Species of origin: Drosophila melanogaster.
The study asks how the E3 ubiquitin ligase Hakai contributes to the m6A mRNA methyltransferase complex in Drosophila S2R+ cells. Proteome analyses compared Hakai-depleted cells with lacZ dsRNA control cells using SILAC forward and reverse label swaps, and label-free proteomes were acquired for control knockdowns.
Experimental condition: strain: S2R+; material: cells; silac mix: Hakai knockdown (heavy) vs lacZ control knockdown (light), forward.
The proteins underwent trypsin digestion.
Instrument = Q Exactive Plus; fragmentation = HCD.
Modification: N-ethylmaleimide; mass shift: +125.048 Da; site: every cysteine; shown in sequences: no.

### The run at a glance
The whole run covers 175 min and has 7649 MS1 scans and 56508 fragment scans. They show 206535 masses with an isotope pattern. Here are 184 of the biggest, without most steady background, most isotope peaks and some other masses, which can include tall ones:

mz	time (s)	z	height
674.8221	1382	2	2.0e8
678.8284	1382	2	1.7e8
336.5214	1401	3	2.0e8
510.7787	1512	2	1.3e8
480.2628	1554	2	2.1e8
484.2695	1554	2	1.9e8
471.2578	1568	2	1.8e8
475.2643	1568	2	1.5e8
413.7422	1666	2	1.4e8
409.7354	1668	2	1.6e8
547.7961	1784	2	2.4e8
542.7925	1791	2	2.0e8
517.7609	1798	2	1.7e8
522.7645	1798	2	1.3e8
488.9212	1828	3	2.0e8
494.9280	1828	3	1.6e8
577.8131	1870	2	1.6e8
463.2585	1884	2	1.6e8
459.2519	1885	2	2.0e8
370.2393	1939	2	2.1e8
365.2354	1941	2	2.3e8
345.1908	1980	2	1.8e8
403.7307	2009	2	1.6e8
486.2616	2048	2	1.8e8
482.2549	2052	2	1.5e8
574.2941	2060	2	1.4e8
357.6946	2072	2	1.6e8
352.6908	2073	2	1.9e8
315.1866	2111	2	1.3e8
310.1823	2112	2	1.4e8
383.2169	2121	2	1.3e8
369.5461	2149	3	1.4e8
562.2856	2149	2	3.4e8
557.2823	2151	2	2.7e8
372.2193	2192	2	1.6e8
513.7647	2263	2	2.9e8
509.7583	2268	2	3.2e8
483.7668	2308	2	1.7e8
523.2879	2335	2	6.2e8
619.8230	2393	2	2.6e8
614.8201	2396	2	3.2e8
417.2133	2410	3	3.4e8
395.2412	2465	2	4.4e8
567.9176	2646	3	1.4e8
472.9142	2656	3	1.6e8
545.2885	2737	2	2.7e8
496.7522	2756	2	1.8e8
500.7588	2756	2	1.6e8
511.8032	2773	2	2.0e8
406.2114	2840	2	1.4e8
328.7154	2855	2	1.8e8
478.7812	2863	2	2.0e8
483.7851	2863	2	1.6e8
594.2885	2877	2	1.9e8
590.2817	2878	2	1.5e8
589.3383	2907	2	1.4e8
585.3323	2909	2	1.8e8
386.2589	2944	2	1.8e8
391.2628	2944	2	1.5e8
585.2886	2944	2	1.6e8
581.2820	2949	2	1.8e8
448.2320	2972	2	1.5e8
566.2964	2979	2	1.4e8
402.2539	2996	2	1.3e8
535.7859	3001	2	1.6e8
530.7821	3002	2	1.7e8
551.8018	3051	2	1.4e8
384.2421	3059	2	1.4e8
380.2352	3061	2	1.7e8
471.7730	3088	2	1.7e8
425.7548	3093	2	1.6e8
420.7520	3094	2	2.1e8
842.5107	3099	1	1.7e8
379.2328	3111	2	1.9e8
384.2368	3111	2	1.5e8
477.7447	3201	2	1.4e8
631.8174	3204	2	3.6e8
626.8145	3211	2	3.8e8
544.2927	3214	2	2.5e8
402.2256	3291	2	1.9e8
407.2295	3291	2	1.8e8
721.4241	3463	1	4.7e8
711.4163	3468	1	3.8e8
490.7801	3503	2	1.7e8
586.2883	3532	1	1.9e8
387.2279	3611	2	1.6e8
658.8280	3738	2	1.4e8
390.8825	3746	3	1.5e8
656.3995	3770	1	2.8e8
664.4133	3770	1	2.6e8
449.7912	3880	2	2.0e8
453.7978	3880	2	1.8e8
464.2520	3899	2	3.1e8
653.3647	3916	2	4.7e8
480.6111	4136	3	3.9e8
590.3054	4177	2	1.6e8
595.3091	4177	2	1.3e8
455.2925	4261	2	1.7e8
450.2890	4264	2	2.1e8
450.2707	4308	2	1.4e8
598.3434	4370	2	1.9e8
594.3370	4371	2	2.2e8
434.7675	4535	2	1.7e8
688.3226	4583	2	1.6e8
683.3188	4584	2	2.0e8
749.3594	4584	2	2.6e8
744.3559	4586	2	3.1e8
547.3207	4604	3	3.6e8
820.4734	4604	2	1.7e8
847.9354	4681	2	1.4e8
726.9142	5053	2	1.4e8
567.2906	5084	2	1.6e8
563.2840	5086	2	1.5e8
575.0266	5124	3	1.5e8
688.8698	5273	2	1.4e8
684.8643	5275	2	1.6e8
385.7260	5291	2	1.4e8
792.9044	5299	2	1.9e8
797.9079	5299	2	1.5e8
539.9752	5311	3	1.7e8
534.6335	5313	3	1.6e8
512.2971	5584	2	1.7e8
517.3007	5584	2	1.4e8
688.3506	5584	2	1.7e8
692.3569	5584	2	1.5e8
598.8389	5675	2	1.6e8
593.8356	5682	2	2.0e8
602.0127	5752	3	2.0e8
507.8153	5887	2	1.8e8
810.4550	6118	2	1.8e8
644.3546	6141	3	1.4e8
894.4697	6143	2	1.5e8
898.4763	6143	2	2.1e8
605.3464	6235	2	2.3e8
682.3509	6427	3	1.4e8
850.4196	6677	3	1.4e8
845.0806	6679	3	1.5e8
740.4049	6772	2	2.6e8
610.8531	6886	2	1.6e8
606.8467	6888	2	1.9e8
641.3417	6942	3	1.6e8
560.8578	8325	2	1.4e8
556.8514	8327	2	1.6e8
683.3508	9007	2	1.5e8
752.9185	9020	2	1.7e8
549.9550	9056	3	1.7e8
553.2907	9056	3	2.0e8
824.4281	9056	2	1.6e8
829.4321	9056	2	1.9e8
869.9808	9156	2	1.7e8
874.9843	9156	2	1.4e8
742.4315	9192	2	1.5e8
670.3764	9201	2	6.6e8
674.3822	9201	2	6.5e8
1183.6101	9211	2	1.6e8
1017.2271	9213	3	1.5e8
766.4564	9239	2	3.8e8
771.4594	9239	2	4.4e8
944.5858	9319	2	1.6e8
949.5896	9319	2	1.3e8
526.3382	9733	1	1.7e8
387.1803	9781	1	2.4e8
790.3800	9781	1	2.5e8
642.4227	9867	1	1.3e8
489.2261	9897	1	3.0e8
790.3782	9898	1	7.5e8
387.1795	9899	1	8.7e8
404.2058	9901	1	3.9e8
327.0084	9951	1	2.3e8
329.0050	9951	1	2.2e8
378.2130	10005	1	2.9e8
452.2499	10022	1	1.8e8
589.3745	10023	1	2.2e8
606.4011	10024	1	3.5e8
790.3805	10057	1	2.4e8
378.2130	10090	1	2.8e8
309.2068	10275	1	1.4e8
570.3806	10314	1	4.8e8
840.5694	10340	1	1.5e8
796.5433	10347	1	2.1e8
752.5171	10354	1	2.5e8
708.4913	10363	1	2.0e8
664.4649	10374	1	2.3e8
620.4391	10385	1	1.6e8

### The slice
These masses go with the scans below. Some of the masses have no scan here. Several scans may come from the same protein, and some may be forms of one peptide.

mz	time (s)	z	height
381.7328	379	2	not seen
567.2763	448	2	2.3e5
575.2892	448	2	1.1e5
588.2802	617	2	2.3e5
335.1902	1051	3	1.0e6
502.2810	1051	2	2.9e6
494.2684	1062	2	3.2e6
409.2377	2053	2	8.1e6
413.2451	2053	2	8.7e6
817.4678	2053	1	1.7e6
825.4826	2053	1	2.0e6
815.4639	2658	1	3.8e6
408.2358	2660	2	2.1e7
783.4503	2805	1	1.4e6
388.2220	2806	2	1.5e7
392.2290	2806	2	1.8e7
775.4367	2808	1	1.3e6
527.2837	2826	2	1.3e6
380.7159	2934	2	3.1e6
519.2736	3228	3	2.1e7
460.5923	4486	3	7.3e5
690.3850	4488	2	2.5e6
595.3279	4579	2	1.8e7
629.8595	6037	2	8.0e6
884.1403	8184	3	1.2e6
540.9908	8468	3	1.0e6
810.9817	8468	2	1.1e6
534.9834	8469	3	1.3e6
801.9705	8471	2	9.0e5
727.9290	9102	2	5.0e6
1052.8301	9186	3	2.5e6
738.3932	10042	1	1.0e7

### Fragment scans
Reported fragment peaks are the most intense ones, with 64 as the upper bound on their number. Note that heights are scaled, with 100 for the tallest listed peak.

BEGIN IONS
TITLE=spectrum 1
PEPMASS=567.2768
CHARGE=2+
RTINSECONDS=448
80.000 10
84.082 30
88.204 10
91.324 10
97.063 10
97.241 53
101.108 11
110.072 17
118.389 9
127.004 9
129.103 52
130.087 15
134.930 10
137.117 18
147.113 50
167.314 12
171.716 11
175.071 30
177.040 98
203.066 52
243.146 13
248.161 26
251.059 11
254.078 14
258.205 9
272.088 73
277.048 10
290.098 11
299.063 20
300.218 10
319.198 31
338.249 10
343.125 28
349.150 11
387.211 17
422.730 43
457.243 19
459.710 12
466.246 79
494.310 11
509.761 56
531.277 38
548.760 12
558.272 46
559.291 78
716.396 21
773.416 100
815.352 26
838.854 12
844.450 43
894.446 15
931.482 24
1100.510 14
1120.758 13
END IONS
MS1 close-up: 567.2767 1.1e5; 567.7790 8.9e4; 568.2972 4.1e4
Candidates:
  DSSAGGKPDATK (0.99)
Interpreted peaks: {"84.082": "immonium K-NH3", "101.108": "immonium K", "129.103": "y1-H2O", "130.087": "y1-NH3", "147.113": "y1", "175.071": "a2", "203.066": "b2", "243.146": "int(GGK)", "248.161": "y2", "272.088": "b3-H2O", "290.098": "b3", "319.198": "y3", "343.125": "b4-H2O", "387.211": "y8 2+", "422.730": "y9 2+", "457.243": "y10-H2O 2+", "466.246": "y10 2+", "509.761": "y11 2+", "531.277": "y5", "558.272": "parent-H2O 2+", "716.396": "y7", "773.416": "y8", "815.352": "b9", "844.450": "y9", "931.482": "y10"}

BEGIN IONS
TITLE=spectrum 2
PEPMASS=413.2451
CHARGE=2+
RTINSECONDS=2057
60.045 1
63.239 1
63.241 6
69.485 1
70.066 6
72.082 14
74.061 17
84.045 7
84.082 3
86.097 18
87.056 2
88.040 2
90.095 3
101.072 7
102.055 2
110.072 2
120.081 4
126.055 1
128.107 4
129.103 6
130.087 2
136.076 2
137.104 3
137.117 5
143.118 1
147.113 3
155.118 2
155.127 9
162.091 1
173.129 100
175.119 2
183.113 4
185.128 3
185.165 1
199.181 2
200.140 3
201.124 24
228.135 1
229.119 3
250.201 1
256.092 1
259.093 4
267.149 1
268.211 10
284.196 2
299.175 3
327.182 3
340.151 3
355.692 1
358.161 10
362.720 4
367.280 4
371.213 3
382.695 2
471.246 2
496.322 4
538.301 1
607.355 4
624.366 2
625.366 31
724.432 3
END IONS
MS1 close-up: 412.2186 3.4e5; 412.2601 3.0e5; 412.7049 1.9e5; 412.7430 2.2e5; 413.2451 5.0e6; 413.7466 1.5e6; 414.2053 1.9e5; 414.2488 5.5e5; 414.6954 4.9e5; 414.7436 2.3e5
Candidates:
  TVEEVIK[Label:13C(6)15N(2)] (0.99)
Interpreted peaks: {"72.082": "immonium V", "74.061": "a1", "84.045": "immonium E-H2O", "86.097": "immonium L/I", "102.055": "immonium E", "137.117": "y1-H2O", "155.127": "y1", "173.129": "a2", "183.113": "b2-H2O", "201.124": "b2", "229.119": "int(VE)", "250.201": "y2-H2O", "259.093": "int(EE)", "268.211": "y2", "340.151": "int(VEE-H2O)", "358.161": "int(VEE)", "362.720": "y6 2+", "367.280": "y3", "471.246": "int(EEVI)", "496.322": "y4", "607.355": "y5-H2O", "625.366": "y5", "724.432": "y6"}

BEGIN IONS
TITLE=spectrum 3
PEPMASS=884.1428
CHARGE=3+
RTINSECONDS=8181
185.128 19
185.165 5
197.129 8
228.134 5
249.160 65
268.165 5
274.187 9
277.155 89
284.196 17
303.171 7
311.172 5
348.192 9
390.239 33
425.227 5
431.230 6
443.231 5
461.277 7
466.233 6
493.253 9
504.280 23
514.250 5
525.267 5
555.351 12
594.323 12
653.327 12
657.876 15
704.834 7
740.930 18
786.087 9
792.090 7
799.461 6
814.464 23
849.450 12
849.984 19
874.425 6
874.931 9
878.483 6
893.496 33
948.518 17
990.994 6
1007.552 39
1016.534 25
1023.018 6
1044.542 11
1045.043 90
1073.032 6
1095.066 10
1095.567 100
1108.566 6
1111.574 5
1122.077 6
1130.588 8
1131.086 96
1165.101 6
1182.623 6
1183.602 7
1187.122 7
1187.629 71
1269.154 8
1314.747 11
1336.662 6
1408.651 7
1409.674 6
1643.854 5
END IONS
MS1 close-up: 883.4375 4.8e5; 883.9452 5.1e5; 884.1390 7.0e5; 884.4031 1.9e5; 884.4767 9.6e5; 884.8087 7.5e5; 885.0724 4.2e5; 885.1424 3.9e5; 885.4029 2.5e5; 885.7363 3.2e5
Candidates: no peptide assigned

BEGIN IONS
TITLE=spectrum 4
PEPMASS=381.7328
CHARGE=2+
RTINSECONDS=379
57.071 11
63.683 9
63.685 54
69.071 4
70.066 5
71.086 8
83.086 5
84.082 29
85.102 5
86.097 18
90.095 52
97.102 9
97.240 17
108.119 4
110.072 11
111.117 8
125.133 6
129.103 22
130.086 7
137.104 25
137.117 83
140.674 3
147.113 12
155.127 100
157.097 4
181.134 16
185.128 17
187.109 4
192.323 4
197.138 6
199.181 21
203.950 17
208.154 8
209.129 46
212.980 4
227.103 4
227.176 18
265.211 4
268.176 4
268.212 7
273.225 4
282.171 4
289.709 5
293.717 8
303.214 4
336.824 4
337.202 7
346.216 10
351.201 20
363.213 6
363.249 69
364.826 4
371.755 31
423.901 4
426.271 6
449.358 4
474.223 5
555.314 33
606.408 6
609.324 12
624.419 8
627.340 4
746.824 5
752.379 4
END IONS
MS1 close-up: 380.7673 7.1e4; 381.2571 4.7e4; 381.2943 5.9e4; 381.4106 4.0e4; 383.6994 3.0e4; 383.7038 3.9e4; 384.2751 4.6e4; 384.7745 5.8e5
Candidates: unknown

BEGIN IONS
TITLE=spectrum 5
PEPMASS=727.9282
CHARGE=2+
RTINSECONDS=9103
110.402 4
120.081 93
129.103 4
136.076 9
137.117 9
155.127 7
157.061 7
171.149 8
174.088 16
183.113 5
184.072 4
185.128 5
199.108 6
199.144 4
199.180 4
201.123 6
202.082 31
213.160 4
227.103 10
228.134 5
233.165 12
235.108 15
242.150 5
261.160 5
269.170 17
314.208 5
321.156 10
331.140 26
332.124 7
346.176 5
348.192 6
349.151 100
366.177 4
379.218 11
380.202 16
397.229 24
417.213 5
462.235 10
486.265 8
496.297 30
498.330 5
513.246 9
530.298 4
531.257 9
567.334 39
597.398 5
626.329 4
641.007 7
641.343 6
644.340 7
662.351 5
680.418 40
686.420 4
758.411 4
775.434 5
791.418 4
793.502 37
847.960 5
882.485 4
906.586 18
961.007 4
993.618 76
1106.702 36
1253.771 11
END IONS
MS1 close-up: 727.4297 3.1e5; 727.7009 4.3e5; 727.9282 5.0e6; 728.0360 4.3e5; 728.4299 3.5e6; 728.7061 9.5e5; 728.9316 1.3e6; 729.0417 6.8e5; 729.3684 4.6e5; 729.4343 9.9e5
Candidates:
  NSFISLLLAVQNK[Label:13C(6)15N(2)] (0.99)
Interpreted peaks: {"120.081": "immonium F", "137.117": "y1-H2O", "155.127": "y1", "174.088": "a2", "183.113": "int(IS-H2O)", "184.072": "b2-H2O", "185.128": "int(LA)", "201.123": "int(IS)", "202.082": "b2", "228.134": "int(VQ)", "233.165": "int(FI-CO)", "235.108": "int(SF)", "261.160": "int(FI)", "269.170": "y2", "314.208": "int(ISL)", "321.156": "a3", "331.140": "b3-H2O", "332.124": "b3-NH3", "348.192": "int(SFI)", "349.151": "b3", "379.218": "y3-H2O", "380.202": "y3-NH3", "397.229": "y3", "462.235": "b4", "496.297": "y4", "531.257": "b5-H2O", "567.334": "y5", "644.340": "b6-H2O", "662.351": "b6", "680.418": "y6", "758.411": "b7-NH3", "775.434": "b7", "793.502": "y7", "906.586": "y8", "993.618": "y9", "1106.702": "y10", "1253.771": "y11"}

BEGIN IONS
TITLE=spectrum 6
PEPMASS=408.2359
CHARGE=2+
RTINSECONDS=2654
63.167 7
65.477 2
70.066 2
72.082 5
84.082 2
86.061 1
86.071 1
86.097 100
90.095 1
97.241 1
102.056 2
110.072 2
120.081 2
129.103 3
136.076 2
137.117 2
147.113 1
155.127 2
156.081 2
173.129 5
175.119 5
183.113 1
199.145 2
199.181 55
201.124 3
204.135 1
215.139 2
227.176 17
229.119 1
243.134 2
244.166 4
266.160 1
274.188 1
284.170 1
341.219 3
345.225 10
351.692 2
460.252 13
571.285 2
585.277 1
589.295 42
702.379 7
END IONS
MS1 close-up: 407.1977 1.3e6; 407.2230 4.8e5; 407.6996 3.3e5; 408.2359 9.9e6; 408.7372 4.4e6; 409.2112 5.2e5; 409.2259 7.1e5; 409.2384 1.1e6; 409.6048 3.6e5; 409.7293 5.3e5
Candidates:
  LLEDAVR (0.99)
Interpreted peaks: {"72.082": "immonium V", "86.097": "immonium L/I", "102.056": "immonium E", "175.119": "y1", "199.181": "a2", "215.139": "int(LE-CO)", "227.176": "b2", "243.134": "int(LE)", "274.188": "y2", "345.225": "y3", "351.692": "y6 2+", "460.252": "y4", "571.285": "y5-H2O", "589.295": "y5", "702.379": "y6"}

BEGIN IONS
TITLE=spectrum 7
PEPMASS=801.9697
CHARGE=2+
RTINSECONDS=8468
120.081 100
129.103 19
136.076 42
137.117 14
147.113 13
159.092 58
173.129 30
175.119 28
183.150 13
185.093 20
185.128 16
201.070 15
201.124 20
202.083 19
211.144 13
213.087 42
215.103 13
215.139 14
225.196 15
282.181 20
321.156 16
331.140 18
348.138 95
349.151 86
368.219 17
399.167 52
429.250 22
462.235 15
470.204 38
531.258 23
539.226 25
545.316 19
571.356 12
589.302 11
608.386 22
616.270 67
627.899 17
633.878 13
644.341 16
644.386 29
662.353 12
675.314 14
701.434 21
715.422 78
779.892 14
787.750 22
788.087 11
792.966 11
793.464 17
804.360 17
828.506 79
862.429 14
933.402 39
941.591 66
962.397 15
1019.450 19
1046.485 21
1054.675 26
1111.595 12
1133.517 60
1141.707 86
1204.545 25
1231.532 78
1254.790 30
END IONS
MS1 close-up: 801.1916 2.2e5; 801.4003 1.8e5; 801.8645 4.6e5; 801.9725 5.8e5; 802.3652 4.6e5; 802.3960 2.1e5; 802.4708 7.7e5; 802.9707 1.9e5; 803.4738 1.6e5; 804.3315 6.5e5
Relative to scan 5, the neutral mass is about 148.08 Da heavier. The peaks in common include that scan's b2, b3, b4 and b6. Moved by the same mass: that scan's y3 to 545.316 (y4 here), y4 to 644.386 (y5 here), y5 to 715.422 (y6 here), y6 to 828.506 (y7 here), y7 to 941.591 (y8 here).
Candidates:
  NSFISLLLAVQNKR (0.99)
Interpreted peaks: {"120.081": "immonium F", "173.129": "int(IS-CO)", "175.119": "y1", "185.128": "int(LA)", "201.124": "int(IS)", "202.083": "b2", "321.156": "a3", "331.140": "b3-H2O", "349.151": "b3", "462.235": "b4", "531.258": "b5-H2O", "545.316": "y4", "571.356": "y10 2+", "627.899": "y11 2+", "644.341": "b6-H2O", "644.386": "y5", "662.353": "b6", "701.434": "y12 2+", "715.422": "y6", "792.966": "parent-H2O 2+", "793.464": "parent-NH3 2+", "828.506": "y7", "941.591": "y8", "1054.675": "y9", "1141.707": "y10", "1254.790": "y11"}

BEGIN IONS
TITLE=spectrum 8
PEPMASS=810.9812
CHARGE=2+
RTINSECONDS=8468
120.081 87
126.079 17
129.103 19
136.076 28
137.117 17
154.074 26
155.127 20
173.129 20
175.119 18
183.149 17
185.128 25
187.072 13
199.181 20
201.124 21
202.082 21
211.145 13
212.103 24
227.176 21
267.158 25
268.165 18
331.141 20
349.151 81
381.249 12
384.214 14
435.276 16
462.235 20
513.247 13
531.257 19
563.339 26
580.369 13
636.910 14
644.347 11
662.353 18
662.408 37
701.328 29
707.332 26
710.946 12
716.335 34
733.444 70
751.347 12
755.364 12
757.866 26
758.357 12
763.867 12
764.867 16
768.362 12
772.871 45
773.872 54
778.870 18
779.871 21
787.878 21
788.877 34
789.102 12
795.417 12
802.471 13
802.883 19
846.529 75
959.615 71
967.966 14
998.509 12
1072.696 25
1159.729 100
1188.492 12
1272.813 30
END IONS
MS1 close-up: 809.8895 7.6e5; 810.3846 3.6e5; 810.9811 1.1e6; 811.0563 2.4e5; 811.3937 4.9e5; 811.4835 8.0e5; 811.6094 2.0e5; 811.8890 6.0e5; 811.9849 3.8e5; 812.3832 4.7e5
Compared with scan 7, the neutral mass is about 18.02 Da heavier. The peaks in common include that scan's b2, b3, b4 and b6. Shifted by that mass: scan 7's y4 to 563.339, y5 to 662.408, y6 to 733.444, y7 to 846.529, y8 to 959.615.
Candidates:
  NSFISLLLAVQNK[Label:13C(6)15N(2)]R[Label:13C(6)15N(4)] (0.99)
Interpreted peaks: {"120.081": "immonium F", "173.129": "int(IS-CO)", "185.128": "y1", "199.181": "int(LL-CO)", "201.124": "int(IS)", "202.082": "b2", "227.176": "int(LL)", "331.141": "b3-H2O", "349.151": "b3", "435.276": "y3", "462.235": "b4", "531.257": "b5-H2O", "563.339": "y4", "580.369": "y10 2+", "636.910": "y11 2+", "644.347": "b6-H2O", "662.353": "b6", "662.408": "y5", "733.444": "y6", "802.471": "parent-NH3 2+", "846.529": "y7", "959.615": "y8", "1072.696": "y9", "1159.729": "y10", "1272.813": "y11"}

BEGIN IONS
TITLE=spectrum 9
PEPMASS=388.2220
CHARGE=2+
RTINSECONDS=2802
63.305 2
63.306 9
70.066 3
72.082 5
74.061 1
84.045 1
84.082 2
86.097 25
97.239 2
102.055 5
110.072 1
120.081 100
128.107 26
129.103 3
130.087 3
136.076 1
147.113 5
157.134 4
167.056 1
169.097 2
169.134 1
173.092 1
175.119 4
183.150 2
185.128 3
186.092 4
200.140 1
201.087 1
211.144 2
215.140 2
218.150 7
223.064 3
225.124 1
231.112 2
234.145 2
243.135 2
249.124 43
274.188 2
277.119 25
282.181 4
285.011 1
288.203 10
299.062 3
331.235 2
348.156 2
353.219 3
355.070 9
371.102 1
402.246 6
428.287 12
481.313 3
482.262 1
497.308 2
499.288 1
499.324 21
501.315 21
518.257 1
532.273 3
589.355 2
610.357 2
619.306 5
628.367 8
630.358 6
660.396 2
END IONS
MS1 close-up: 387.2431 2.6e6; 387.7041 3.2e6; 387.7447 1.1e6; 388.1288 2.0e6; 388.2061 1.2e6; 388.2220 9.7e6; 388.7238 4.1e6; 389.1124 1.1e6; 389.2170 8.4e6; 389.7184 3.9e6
Candidates:
  FEAPLAK (0.99)
Interpreted peaks: {"70.066": "immonium P", "84.045": "immonium E-H2O", "84.082": "immonium K-NH3", "86.097": "immonium L/I", "102.055": "immonium E", "120.081": "immonium F", "129.103": "y1-H2O", "130.087": "y1-NH3", "147.113": "y1", "157.134": "int(LA-CO)", "169.097": "int(AP)", "173.092": "int(EA-CO)", "183.150": "int(PL-CO)", "185.128": "int(LA)", "200.140": "y2-H2O", "201.087": "int(EA)", "211.144": "int(PL)", "218.150": "y2", "249.124": "a2", "277.119": "b2", "282.181": "int(APL)", "331.235": "y3", "348.156": "b3", "353.219": "int(APLA)", "428.287": "y4", "499.324": "y5", "610.357": "y6-H2O", "628.367": "y6"}

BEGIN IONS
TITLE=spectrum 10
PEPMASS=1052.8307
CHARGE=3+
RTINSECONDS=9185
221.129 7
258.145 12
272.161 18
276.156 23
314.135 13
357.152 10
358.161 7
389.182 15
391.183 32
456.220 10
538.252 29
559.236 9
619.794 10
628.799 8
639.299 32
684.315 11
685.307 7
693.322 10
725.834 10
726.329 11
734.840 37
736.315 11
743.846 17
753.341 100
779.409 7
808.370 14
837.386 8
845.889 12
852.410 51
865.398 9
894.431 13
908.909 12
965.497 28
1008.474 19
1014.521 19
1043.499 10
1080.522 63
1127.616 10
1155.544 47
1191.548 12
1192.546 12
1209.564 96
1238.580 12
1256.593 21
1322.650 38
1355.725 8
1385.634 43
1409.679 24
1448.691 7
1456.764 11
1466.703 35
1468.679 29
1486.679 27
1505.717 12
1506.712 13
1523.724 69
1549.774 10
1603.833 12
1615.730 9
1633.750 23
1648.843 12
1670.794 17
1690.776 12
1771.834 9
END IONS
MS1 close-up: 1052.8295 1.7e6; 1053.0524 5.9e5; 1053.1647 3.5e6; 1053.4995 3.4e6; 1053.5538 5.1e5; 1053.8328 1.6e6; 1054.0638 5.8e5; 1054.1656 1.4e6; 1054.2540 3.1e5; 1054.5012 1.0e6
Candidates:
  SLAVGDHVDNFTETFGGSLEDLVNTFDEK (0.99)
Interpreted peaks: {"258.145": "y2-H2O", "272.161": "b3", "276.156": "y2", "358.161": "int(LED)", "391.183": "y3", "538.252": "y4", "619.794": "b12-H2O 2+", "628.799": "b12 2+", "639.299": "y5", "684.315": "b13-H2O 2+", "693.322": "b13 2+", "734.840": "b14-H2O 2+", "736.315": "y6-NH3", "743.846": "b14 2+", "753.341": "y6", "779.409": "b8", "808.370": "b15-H2O 2+", "845.889": "b16 2+", "852.410": "y7", "865.398": "b17-H2O 2+", "894.431": "b9", "908.909": "b18-H2O 2+", "965.497": "y8", "1008.474": "b10", "1080.522": "y9", "1155.544": "b11", "1191.548": "y10-H2O", "1192.546": "y10-NH3", "1209.564": "y10", "1238.580": "b12-H2O", "1256.593": "b12", "1322.650": "y11", "1385.634": "b13", "1409.679": "y12", "1448.691": "y13-H2O", "1466.703": "y13", "1468.679": "b14-H2O", "1486.679": "b14", "1505.717": "y14-H2O", "1506.712": "y14-H2O isotope", "1523.724": "y14", "1615.730": "b15-H2O", "1633.750": "b15", "1670.794": "y15", "1690.776": "b16", "1771.834": "y16"}

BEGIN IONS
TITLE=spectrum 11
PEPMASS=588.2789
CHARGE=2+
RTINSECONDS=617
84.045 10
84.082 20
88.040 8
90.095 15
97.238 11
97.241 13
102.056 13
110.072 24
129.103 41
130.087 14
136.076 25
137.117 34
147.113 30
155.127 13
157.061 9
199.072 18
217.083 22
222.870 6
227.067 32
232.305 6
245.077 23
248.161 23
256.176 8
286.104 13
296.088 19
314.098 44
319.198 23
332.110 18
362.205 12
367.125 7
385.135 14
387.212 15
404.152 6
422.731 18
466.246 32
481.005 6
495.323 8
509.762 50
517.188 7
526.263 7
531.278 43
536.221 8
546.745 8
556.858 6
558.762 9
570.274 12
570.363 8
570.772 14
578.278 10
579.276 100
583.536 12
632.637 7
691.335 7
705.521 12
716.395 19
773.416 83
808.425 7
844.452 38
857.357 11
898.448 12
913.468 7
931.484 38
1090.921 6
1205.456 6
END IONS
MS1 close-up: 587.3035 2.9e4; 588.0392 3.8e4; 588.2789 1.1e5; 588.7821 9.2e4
Relative to scan 1, this peptide measures about 42.00 Da heavier. Shared peaks include scan 1's y7, y8, y8 2+, y9, y9 2+, y10, y10 2+ and y11 2+. Moved by the same mass: that scan's b2 to 245.077, b3 to 332.110, b9 to 857.357.
Candidates:
  [Acetyl]-DSSAGGKPDATK (0.90)
Interpreted peaks: {"84.082": "immonium K-NH3", "88.040": "immonium D", "129.103": "y1-H2O", "130.087": "y1-NH3", "147.113": "y1", "217.083": "a2", "227.067": "b2-H2O", "245.077": "b2", "248.161": "y2", "314.098": "b3-H2O", "319.198": "y3", "332.110": "b3", "385.135": "b4-H2O", "387.212": "y8 2+", "422.731": "y9 2+", "466.246": "y10 2+", "509.762": "y11 2+", "517.188": "b6", "531.278": "y5", "579.276": "parent-H2O 2+", "716.395": "y7", "773.416": "y8", "844.452": "y9", "857.357": "b9", "913.468": "y10-H2O", "931.484": "y10"}

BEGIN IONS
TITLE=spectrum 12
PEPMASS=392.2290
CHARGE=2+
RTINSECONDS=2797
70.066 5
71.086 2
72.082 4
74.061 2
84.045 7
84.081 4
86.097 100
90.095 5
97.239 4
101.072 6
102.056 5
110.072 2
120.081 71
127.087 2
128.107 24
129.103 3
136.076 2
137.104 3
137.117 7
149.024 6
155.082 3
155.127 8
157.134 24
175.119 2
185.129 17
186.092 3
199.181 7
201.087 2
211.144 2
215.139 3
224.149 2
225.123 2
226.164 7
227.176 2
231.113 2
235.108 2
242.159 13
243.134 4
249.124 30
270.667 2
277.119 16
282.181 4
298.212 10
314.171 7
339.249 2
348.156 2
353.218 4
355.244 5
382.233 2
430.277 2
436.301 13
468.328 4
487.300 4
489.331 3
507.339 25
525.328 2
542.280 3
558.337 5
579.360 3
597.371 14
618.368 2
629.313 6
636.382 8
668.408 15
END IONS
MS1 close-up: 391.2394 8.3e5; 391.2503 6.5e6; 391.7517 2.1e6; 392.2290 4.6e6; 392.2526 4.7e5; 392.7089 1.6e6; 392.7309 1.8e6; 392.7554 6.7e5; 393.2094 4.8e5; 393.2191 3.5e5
Relative to scan 9, this peptide measures about 8.01 Da heavier. Recurring here: scan 9's b2 and b3. Moved by the same mass: scan 9's y1 to 155.127, y2 to 226.164, y3 to 339.249, y4 to 436.301, y5 to 507.339.
Candidates:
  FEAPLAK[Label:13C(6)15N(2)] (0.99)
Interpreted peaks: {"70.066": "immonium P", "84.045": "immonium E-H2O", "86.097": "immonium L/I", "102.056": "immonium E", "120.081": "immonium F", "137.117": "y1-H2O", "155.127": "y1", "157.134": "int(LA-CO)", "185.129": "int(LA)", "201.087": "int(EA)", "211.144": "int(PL)", "226.164": "y2", "249.124": "a2", "277.119": "b2", "282.181": "int(APL)", "339.249": "y3", "348.156": "b3", "353.218": "int(APLA)", "436.301": "y4", "507.339": "y5", "618.368": "y6-H2O", "636.382": "y6"}

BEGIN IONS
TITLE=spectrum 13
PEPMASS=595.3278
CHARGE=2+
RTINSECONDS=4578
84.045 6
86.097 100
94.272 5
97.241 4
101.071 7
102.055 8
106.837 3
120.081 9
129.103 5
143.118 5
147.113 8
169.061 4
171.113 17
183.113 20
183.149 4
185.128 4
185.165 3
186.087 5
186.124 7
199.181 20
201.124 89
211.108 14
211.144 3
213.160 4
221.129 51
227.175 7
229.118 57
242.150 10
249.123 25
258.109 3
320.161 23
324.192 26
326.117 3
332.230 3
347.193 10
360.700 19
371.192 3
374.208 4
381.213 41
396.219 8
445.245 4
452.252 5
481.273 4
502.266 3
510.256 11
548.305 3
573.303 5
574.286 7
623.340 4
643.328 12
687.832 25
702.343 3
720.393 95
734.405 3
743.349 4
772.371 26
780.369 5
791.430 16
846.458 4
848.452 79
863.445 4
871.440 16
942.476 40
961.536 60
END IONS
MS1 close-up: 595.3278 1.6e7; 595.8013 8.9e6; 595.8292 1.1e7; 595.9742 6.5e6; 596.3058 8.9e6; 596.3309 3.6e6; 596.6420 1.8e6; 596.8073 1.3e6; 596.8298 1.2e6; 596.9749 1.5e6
Candidates:
  EVLGAPLYAEK (0.99)
Interpreted peaks: {"84.045": "immonium E-H2O", "86.097": "immonium L/I", "102.055": "a1", "129.103": "y1-H2O", "143.118": "int(LG-CO)", "147.113": "y1", "171.113": "int(LG)", "183.149": "int(PL-CO)", "185.165": "int(VL-CO)", "201.124": "a2", "211.108": "b2-H2O", "211.144": "int(PL)", "213.160": "int(VL)", "229.118": "b2", "242.150": "int(LGA)", "324.192": "b3-H2O", "347.193": "y3", "360.700": "y6 2+", "374.208": "int(PLY)", "381.213": "b4-H2O", "396.219": "y7 2+", "445.245": "int(APLY)", "452.252": "b5-H2O", "481.273": "y9 2+", "510.256": "y4", "574.286": "int(PLYAE)", "623.340": "y5", "720.393": "y6", "791.430": "y7", "848.452": "y8", "961.536": "y9"}

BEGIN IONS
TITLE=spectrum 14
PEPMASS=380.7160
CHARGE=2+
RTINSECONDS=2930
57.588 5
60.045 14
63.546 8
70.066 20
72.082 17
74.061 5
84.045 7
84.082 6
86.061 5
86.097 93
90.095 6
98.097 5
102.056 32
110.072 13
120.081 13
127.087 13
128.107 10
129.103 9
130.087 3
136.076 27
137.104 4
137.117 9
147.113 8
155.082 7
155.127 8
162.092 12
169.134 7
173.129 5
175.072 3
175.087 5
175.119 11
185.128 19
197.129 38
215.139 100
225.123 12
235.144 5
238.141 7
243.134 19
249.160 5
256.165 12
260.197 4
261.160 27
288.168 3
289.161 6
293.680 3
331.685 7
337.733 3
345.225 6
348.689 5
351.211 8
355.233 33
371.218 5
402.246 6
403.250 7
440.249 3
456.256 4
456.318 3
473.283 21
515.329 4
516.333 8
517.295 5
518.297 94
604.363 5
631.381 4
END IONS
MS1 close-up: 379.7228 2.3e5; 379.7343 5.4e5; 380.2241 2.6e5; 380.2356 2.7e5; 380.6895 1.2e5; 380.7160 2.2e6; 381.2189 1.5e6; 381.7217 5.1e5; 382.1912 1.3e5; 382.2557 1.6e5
Candidates: no peptide assigned

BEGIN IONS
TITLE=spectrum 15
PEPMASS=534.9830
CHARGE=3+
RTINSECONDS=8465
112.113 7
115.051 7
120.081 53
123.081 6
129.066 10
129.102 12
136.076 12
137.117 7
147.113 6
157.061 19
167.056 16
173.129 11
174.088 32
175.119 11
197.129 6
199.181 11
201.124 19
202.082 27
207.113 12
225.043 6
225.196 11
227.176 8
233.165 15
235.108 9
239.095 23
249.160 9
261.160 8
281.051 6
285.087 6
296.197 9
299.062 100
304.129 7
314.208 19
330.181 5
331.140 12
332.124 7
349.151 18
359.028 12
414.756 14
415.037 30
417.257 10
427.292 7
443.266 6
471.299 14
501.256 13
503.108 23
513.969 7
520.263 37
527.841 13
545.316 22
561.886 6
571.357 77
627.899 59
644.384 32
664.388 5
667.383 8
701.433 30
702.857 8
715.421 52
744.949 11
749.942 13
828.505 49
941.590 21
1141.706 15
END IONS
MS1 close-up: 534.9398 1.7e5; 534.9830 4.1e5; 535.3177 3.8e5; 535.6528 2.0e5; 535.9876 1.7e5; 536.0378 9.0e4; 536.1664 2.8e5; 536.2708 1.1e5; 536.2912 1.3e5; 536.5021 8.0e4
Same neutral mass as scan 7, in a different charge state and at about the same time. Recurring here: that scan's y5, y6, y7, y8, y10, y10 2+, y11 2+ and y12 2+.
Candidates:
  NSFISLLLAVQNKR (0.99)
Interpreted peaks: {"120.081": "immonium F", "173.129": "int(IS-CO)", "174.088": "a2", "175.119": "y1", "199.181": "int(LL-CO)", "201.124": "int(IS)", "202.082": "b2", "207.113": "int(SF-CO)", "227.176": "int(LL)", "233.165": "int(FI-CO)", "235.108": "int(SF)", "261.160": "int(FI)", "296.197": "int(ISL-H2O)", "314.208": "int(ISL)", "331.140": "b3-H2O", "332.124": "b3-NH3", "349.151": "b3", "414.756": "y7 2+", "417.257": "y3", "427.292": "int(ISLL)", "471.299": "y8 2+", "527.841": "y9 2+", "545.316": "y4", "571.357": "y10 2+", "627.899": "y11 2+", "644.384": "y5", "701.433": "y12 2+", "715.421": "y6", "744.949": "y13 2+", "828.505": "y7", "941.590": "y8", "1141.706": "y10"}

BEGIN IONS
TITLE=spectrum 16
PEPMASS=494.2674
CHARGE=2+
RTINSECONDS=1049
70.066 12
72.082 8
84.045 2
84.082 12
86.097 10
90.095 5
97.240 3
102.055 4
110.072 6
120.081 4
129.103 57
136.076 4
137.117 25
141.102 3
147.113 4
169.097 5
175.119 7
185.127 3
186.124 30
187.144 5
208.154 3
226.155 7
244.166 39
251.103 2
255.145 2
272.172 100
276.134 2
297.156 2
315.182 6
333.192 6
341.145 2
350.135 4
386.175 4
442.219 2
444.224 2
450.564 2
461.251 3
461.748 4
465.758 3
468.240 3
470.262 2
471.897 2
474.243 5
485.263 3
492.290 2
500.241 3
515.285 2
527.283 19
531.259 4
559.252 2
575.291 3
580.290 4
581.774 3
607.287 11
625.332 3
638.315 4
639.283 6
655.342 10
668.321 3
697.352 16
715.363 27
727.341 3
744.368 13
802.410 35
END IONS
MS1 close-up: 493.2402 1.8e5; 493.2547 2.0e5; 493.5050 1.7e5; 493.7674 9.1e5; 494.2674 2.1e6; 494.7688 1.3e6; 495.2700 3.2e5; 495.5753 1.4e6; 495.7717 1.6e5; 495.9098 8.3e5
Candidates:
  GKFQGPEPK (0.99)
Interpreted peaks: {"70.066": "immonium P", "84.045": "immonium E-H2O", "84.082": "immonium K-NH3", "102.055": "immonium E", "120.081": "immonium F", "129.103": "y1-H2O", "147.113": "y1", "169.097": "b2-NH3", "186.124": "b2", "226.155": "y2-H2O", "244.166": "y2", "315.182": "b3-H2O", "333.192": "b3", "444.224": "b4-NH3", "461.251": "b4", "465.758": "y8 2+", "470.262": "y4", "485.263": "parent-H2O 2+", "527.283": "y5", "638.315": "y6-NH3", "655.342": "y6", "727.341": "b7-NH3", "744.368": "b7", "802.410": "y7"}

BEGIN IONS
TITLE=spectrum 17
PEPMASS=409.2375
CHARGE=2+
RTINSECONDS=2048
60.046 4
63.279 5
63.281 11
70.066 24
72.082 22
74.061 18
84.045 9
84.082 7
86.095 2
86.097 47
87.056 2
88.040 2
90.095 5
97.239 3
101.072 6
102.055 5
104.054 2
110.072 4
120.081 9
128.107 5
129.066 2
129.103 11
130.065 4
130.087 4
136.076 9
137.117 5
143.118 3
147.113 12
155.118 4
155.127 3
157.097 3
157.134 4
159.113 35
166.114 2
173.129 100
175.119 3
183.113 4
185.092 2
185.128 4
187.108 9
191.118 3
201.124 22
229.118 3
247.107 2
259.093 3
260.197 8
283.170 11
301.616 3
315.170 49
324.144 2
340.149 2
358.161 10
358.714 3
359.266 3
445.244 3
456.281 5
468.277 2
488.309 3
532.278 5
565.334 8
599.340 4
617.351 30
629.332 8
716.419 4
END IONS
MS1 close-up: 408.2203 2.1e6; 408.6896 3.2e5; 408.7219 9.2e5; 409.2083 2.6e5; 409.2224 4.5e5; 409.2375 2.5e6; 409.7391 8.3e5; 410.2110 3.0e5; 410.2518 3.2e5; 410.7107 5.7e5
Against scan 2, this peptide measures about 8.02 Da lighter. Shared peaks include scan 2's b2. Moved by the same mass: scan 2's y1 to 147.113, y2 to 260.197, y3 to 359.266, y4 to 488.309, y5 to 617.351.
Candidates:
  TVEEVIK (0.99)
Interpreted peaks: {"72.082": "immonium V", "74.061": "a1", "84.045": "immonium E-H2O", "84.082": "immonium K-NH3", "86.097": "immonium L/I", "102.055": "immonium E", "129.103": "y1-H2O", "130.087": "y1-NH3", "147.113": "y1", "173.129": "a2", "183.113": "b2-H2O", "201.124": "b2", "229.118": "int(VE)", "259.093": "int(EE)", "260.197": "y2", "340.149": "int(VEE-H2O)", "358.161": "int(VEE)", "358.714": "y6 2+", "359.266": "y3", "488.309": "y4", "599.340": "y5-H2O", "617.351": "y5", "716.419": "y6"}

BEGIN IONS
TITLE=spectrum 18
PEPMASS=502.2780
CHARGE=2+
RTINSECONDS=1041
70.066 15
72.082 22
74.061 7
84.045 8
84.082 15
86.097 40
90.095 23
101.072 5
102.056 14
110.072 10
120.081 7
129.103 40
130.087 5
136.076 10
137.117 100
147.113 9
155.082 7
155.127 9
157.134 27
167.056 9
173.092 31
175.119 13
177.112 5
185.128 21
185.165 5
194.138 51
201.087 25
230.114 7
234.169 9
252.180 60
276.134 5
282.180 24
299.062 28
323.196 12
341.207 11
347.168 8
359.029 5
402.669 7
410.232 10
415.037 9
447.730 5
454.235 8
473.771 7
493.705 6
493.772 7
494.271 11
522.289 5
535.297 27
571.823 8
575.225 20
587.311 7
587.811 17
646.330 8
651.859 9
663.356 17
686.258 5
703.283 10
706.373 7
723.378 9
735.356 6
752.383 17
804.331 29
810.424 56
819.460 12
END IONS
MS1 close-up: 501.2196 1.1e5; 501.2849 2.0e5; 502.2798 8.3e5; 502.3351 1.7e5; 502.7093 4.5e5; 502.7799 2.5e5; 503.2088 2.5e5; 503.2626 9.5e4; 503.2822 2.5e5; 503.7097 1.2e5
Candidates:
  GK[Label:13C(6)15N(2)]FQGPEPK[Label:13C(6)15N(2)] (0.90)
Interpreted peaks: {"70.066": "immonium P", "84.045": "immonium E-H2O", "101.072": "immonium Q", "102.056": "immonium E", "120.081": "immonium F", "137.117": "y1-H2O", "155.127": "y1", "177.112": "b2-NH3", "194.138": "b2", "234.169": "y2-H2O", "252.180": "y2", "323.196": "b3-H2O", "341.207": "b3", "473.771": "y8 2+", "493.772": "parent-NH3 2+", "535.297": "y5", "646.330": "y6-NH3", "663.356": "y6", "735.356": "b7-NH3", "752.383": "b7", "810.424": "y7"}

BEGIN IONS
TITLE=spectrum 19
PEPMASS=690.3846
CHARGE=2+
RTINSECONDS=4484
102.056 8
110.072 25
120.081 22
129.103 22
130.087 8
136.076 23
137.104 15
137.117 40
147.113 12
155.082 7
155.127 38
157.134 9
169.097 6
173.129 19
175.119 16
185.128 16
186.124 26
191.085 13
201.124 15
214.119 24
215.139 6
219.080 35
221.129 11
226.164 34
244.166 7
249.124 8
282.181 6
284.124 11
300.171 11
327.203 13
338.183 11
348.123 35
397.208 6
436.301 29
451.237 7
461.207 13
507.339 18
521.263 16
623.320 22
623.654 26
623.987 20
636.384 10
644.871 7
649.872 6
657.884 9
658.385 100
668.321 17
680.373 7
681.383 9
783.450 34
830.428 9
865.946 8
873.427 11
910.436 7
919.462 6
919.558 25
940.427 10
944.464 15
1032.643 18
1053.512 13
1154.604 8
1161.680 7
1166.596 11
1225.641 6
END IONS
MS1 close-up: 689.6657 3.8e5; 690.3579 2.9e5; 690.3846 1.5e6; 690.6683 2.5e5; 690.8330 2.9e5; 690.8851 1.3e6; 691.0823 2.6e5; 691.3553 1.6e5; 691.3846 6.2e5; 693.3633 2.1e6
Against scan 12, the neutral mass is about 596.31 Da heavier. Shared peaks include that scan's y1, y2, y4, y5 and y6. Moved by the same mass: that scan's b2 to 873.427 (b7 here), b3 to 944.464 (b8 here).
Candidates:
  M[Oxidation]AELK[Label:13C(6)15N(2)]FEAPLAK[Label:13C(6)15N(2)] (0.99)
Interpreted peaks: {"102.056": "immonium E", "120.081": "immonium F", "137.117": "y1-H2O", "155.082": "b2-CH4SO", "155.127": "y1", "191.085": "a2", "219.080": "b2", "226.164": "y2", "282.181": "int(APL)", "284.124": "b3-CH4SO", "348.123": "b3", "397.208": "b4-CH4SO", "436.301": "y4", "461.207": "b4", "507.339": "y5", "521.263": "b9 2+", "636.384": "y6", "658.385": "parent-CH4SO 2+", "681.383": "parent-H2O 2+", "783.450": "y7", "873.427": "b7", "919.558": "y8", "944.464": "b8", "1032.643": "y9", "1154.604": "b10", "1161.680": "y10", "1225.641": "b11"}

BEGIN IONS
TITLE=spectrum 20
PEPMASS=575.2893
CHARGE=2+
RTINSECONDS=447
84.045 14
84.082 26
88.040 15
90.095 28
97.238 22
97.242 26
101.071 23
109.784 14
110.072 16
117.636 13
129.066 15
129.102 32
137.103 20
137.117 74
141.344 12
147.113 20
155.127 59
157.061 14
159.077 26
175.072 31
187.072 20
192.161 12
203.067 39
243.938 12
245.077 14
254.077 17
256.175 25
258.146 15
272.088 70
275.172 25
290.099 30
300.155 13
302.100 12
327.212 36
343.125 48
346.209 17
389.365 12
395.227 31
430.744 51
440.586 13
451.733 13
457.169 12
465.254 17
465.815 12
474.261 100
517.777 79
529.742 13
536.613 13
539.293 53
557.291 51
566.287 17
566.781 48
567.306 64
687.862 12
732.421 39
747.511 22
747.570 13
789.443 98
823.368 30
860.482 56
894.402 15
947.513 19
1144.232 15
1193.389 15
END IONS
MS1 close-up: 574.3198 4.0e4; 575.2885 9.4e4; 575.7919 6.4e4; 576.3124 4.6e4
Relative to scan 1, this peptide measures about 16.03 Da heavier. Recurring here: scan 1's b2 and b3. Moved by the same mass, divided by the ion's charge: scan 1's y7 to 732.421, y8 to 789.443, y8 2+ to 395.227, y9 to 860.482, y9 2+ to 430.744.
Candidates:
  DSSAGGK[Label:13C(6)15N(2)]PDATK[Label:13C(6)15N(2)] (0.99)
Interpreted peaks: {"88.040": "a1", "101.071": "int(AG-CO)", "129.066": "int(AG)", "137.117": "y1-H2O", "155.127": "y1", "159.077": "int(SA)", "175.072": "a2", "187.072": "int(DA)", "203.067": "b2", "256.175": "y2", "272.088": "b3-H2O", "290.099": "b3", "327.212": "y3", "343.125": "b4-H2O", "395.227": "y8 2+", "430.744": "y9 2+", "457.169": "b6-H2O", "465.254": "y10-H2O 2+", "474.261": "y10 2+", "517.777": "y11 2+", "539.293": "y5", "566.287": "parent-H2O 2+", "566.781": "parent-NH3 2+", "732.421": "y7", "789.443": "y8", "823.368": "b9", "860.482": "y9", "894.402": "b10", "947.513": "y10"}

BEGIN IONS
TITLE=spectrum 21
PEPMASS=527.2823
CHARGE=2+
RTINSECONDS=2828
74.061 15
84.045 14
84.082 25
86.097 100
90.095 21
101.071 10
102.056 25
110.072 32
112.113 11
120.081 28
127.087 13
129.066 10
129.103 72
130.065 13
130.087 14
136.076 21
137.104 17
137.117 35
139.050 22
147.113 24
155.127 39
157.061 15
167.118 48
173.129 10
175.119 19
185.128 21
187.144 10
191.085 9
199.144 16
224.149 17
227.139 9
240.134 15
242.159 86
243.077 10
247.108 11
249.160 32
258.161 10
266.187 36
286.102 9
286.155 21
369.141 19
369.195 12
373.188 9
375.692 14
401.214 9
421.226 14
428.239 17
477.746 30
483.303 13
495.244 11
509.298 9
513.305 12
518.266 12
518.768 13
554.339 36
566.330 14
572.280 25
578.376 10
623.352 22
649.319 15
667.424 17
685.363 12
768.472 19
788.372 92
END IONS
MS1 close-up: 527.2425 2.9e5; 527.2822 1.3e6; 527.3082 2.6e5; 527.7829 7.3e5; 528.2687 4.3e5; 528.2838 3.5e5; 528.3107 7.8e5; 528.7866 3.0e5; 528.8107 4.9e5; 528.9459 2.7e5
Candidates: no peptide assigned

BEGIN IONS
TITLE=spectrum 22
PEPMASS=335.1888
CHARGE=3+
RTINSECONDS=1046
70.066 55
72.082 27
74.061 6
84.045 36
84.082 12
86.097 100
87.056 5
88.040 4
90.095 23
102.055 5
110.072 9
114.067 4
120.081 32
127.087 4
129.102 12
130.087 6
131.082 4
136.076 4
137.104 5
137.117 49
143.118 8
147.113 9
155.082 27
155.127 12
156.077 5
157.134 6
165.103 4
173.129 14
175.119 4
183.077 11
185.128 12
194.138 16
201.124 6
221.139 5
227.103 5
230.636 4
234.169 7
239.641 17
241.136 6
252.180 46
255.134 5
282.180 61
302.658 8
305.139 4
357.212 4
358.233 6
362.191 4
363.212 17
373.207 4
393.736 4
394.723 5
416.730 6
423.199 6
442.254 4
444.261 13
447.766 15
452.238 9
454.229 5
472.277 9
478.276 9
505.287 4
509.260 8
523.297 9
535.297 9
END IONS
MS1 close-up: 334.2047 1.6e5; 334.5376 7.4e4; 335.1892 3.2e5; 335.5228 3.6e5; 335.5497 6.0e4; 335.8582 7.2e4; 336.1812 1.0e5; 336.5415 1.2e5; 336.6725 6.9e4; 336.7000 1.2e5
Same neutral mass as scan 18, at another charge and at about the same time. Recurring here: that scan's b2, y1, y2 and y5.
Candidates:
  GK[Label:13C(6)15N(2)]FQGPEPK[Label:13C(6)15N(2)] (0.90)
Interpreted peaks: {"70.066": "immonium P", "84.045": "immonium E-H2O", "102.055": "immonium E", "120.081": "immonium F", "137.117": "y1-H2O", "155.127": "y1", "194.138": "b2", "230.636": "y4-H2O 2+", "234.169": "y2-H2O", "239.641": "y4 2+", "252.180": "y2", "255.134": "b5-NH3 2+", "363.212": "y3-H2O", "452.238": "b4-NH3", "478.276": "y4", "509.260": "b5-NH3", "535.297": "y5"}

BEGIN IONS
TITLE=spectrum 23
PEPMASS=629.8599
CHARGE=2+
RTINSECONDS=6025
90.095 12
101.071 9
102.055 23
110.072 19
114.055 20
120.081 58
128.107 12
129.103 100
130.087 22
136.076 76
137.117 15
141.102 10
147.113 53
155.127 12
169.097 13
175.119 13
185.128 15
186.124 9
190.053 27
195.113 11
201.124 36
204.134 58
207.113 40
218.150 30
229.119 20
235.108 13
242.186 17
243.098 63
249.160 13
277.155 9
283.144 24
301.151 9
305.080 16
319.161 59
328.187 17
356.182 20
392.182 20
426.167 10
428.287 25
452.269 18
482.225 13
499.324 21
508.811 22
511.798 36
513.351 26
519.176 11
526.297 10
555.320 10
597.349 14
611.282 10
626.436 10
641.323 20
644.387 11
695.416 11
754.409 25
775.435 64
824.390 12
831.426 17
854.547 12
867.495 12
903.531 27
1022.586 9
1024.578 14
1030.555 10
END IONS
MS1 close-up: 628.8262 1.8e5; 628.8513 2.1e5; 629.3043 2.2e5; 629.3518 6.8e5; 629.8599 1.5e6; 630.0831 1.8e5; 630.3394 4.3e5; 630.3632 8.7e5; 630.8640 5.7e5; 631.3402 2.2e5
Relative to scan 9, this peptide measures about 483.28 Da heavier. Recurring here: scan 9's y1, y2, y4 and y5. Moved by the same mass: scan 9's b3 to 831.426 (b7 here).
Candidates:
  [Acetyl]-AELKFEAPLAK (0.99)
Interpreted peaks: {"102.055": "immonium E", "114.055": "b1", "120.081": "immonium F", "129.103": "y1-H2O", "130.087": "y1-NH3", "147.113": "y1", "201.124": "y2-NH3", "218.150": "y2", "243.098": "b2", "328.187": "a3", "356.182": "b3", "428.287": "y4", "452.269": "y8 2+", "499.324": "y5", "508.811": "y9 2+", "775.435": "y7", "831.426": "b7", "903.531": "y8"}

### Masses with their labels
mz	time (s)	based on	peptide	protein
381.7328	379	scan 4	not assigned	-
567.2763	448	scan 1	DSSAGGKPDATK	Unc-76
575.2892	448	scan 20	DSSAGGK[Label:13C(6)15N(2)]PDATK[Label:13C(6)15N(2)]	Unc-76
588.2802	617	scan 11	[Acetyl]-DSSAGGKPDATK	Unc-76
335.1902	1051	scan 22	GK[Label:13C(6)15N(2)]FQGPEPK[Label:13C(6)15N(2)]	Unc-76
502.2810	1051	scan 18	GK[Label:13C(6)15N(2)]FQGPEPK[Label:13C(6)15N(2)]	Unc-76
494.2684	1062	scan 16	GKFQGPEPK	Unc-76
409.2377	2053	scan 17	TVEEVIK	Unc-76
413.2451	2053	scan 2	TVEEVIK[Label:13C(6)15N(2)]	Unc-76
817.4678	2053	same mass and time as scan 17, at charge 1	TVEEVIK	Unc-76
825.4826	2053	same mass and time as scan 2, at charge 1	TVEEVIK[Label:13C(6)15N(2)]	Unc-76
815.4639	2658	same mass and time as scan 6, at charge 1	LLEDAVR	Unc-76
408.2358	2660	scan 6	LLEDAVR	Unc-76
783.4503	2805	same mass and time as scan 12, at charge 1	FEAPLAK[Label:13C(6)15N(2)]	Unc-76
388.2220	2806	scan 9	FEAPLAK	Unc-76
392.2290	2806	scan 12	FEAPLAK[Label:13C(6)15N(2)]	Unc-76
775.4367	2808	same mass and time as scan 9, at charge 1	FEAPLAK	Unc-76
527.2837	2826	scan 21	not assigned	-
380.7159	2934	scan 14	not assigned	-
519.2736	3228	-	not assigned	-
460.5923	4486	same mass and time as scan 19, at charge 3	M[Oxidation]AELK[Label:13C(6)15N(2)]FEAPLAK[Label:13C(6)15N(2)]	Unc-76
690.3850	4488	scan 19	M[Oxidation]AELK[Label:13C(6)15N(2)]FEAPLAK[Label:13C(6)15N(2)]	Unc-76
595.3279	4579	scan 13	EVLGAPLYAEK	Unc-76
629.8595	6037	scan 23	[Acetyl]-AELKFEAPLAK	Unc-76
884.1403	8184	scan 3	not assigned	-
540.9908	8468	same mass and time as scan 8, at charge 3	NSFISLLLAVQNK[Label:13C(6)15N(2)]R[Label:13C(6)15N(4)]	Unc-76
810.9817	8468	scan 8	NSFISLLLAVQNK[Label:13C(6)15N(2)]R[Label:13C(6)15N(4)]	Unc-76
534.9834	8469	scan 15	NSFISLLLAVQNKR	Unc-76
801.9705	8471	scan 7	NSFISLLLAVQNKR	Unc-76
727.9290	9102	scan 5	NSFISLLLAVQNK[Label:13C(6)15N(2)]	Unc-76
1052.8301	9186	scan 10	SLAVGDHVDNFTETFGGSLEDLVNTFDEK	Unc-76
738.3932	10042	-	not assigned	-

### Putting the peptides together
- Scans 1, 2, 5, 6, 7, 8, 9, 10, 11, 12, 13, 15, 16, 17, 18, 19, 20, 22 and 23: 11 peptides of LD08195p (Unc-76, Q9W525). These scans cover residues 8-19, 48-59, 62-68, 126-154, 301-307, 336-346, 391-404 and 414-422 of its 474 residues.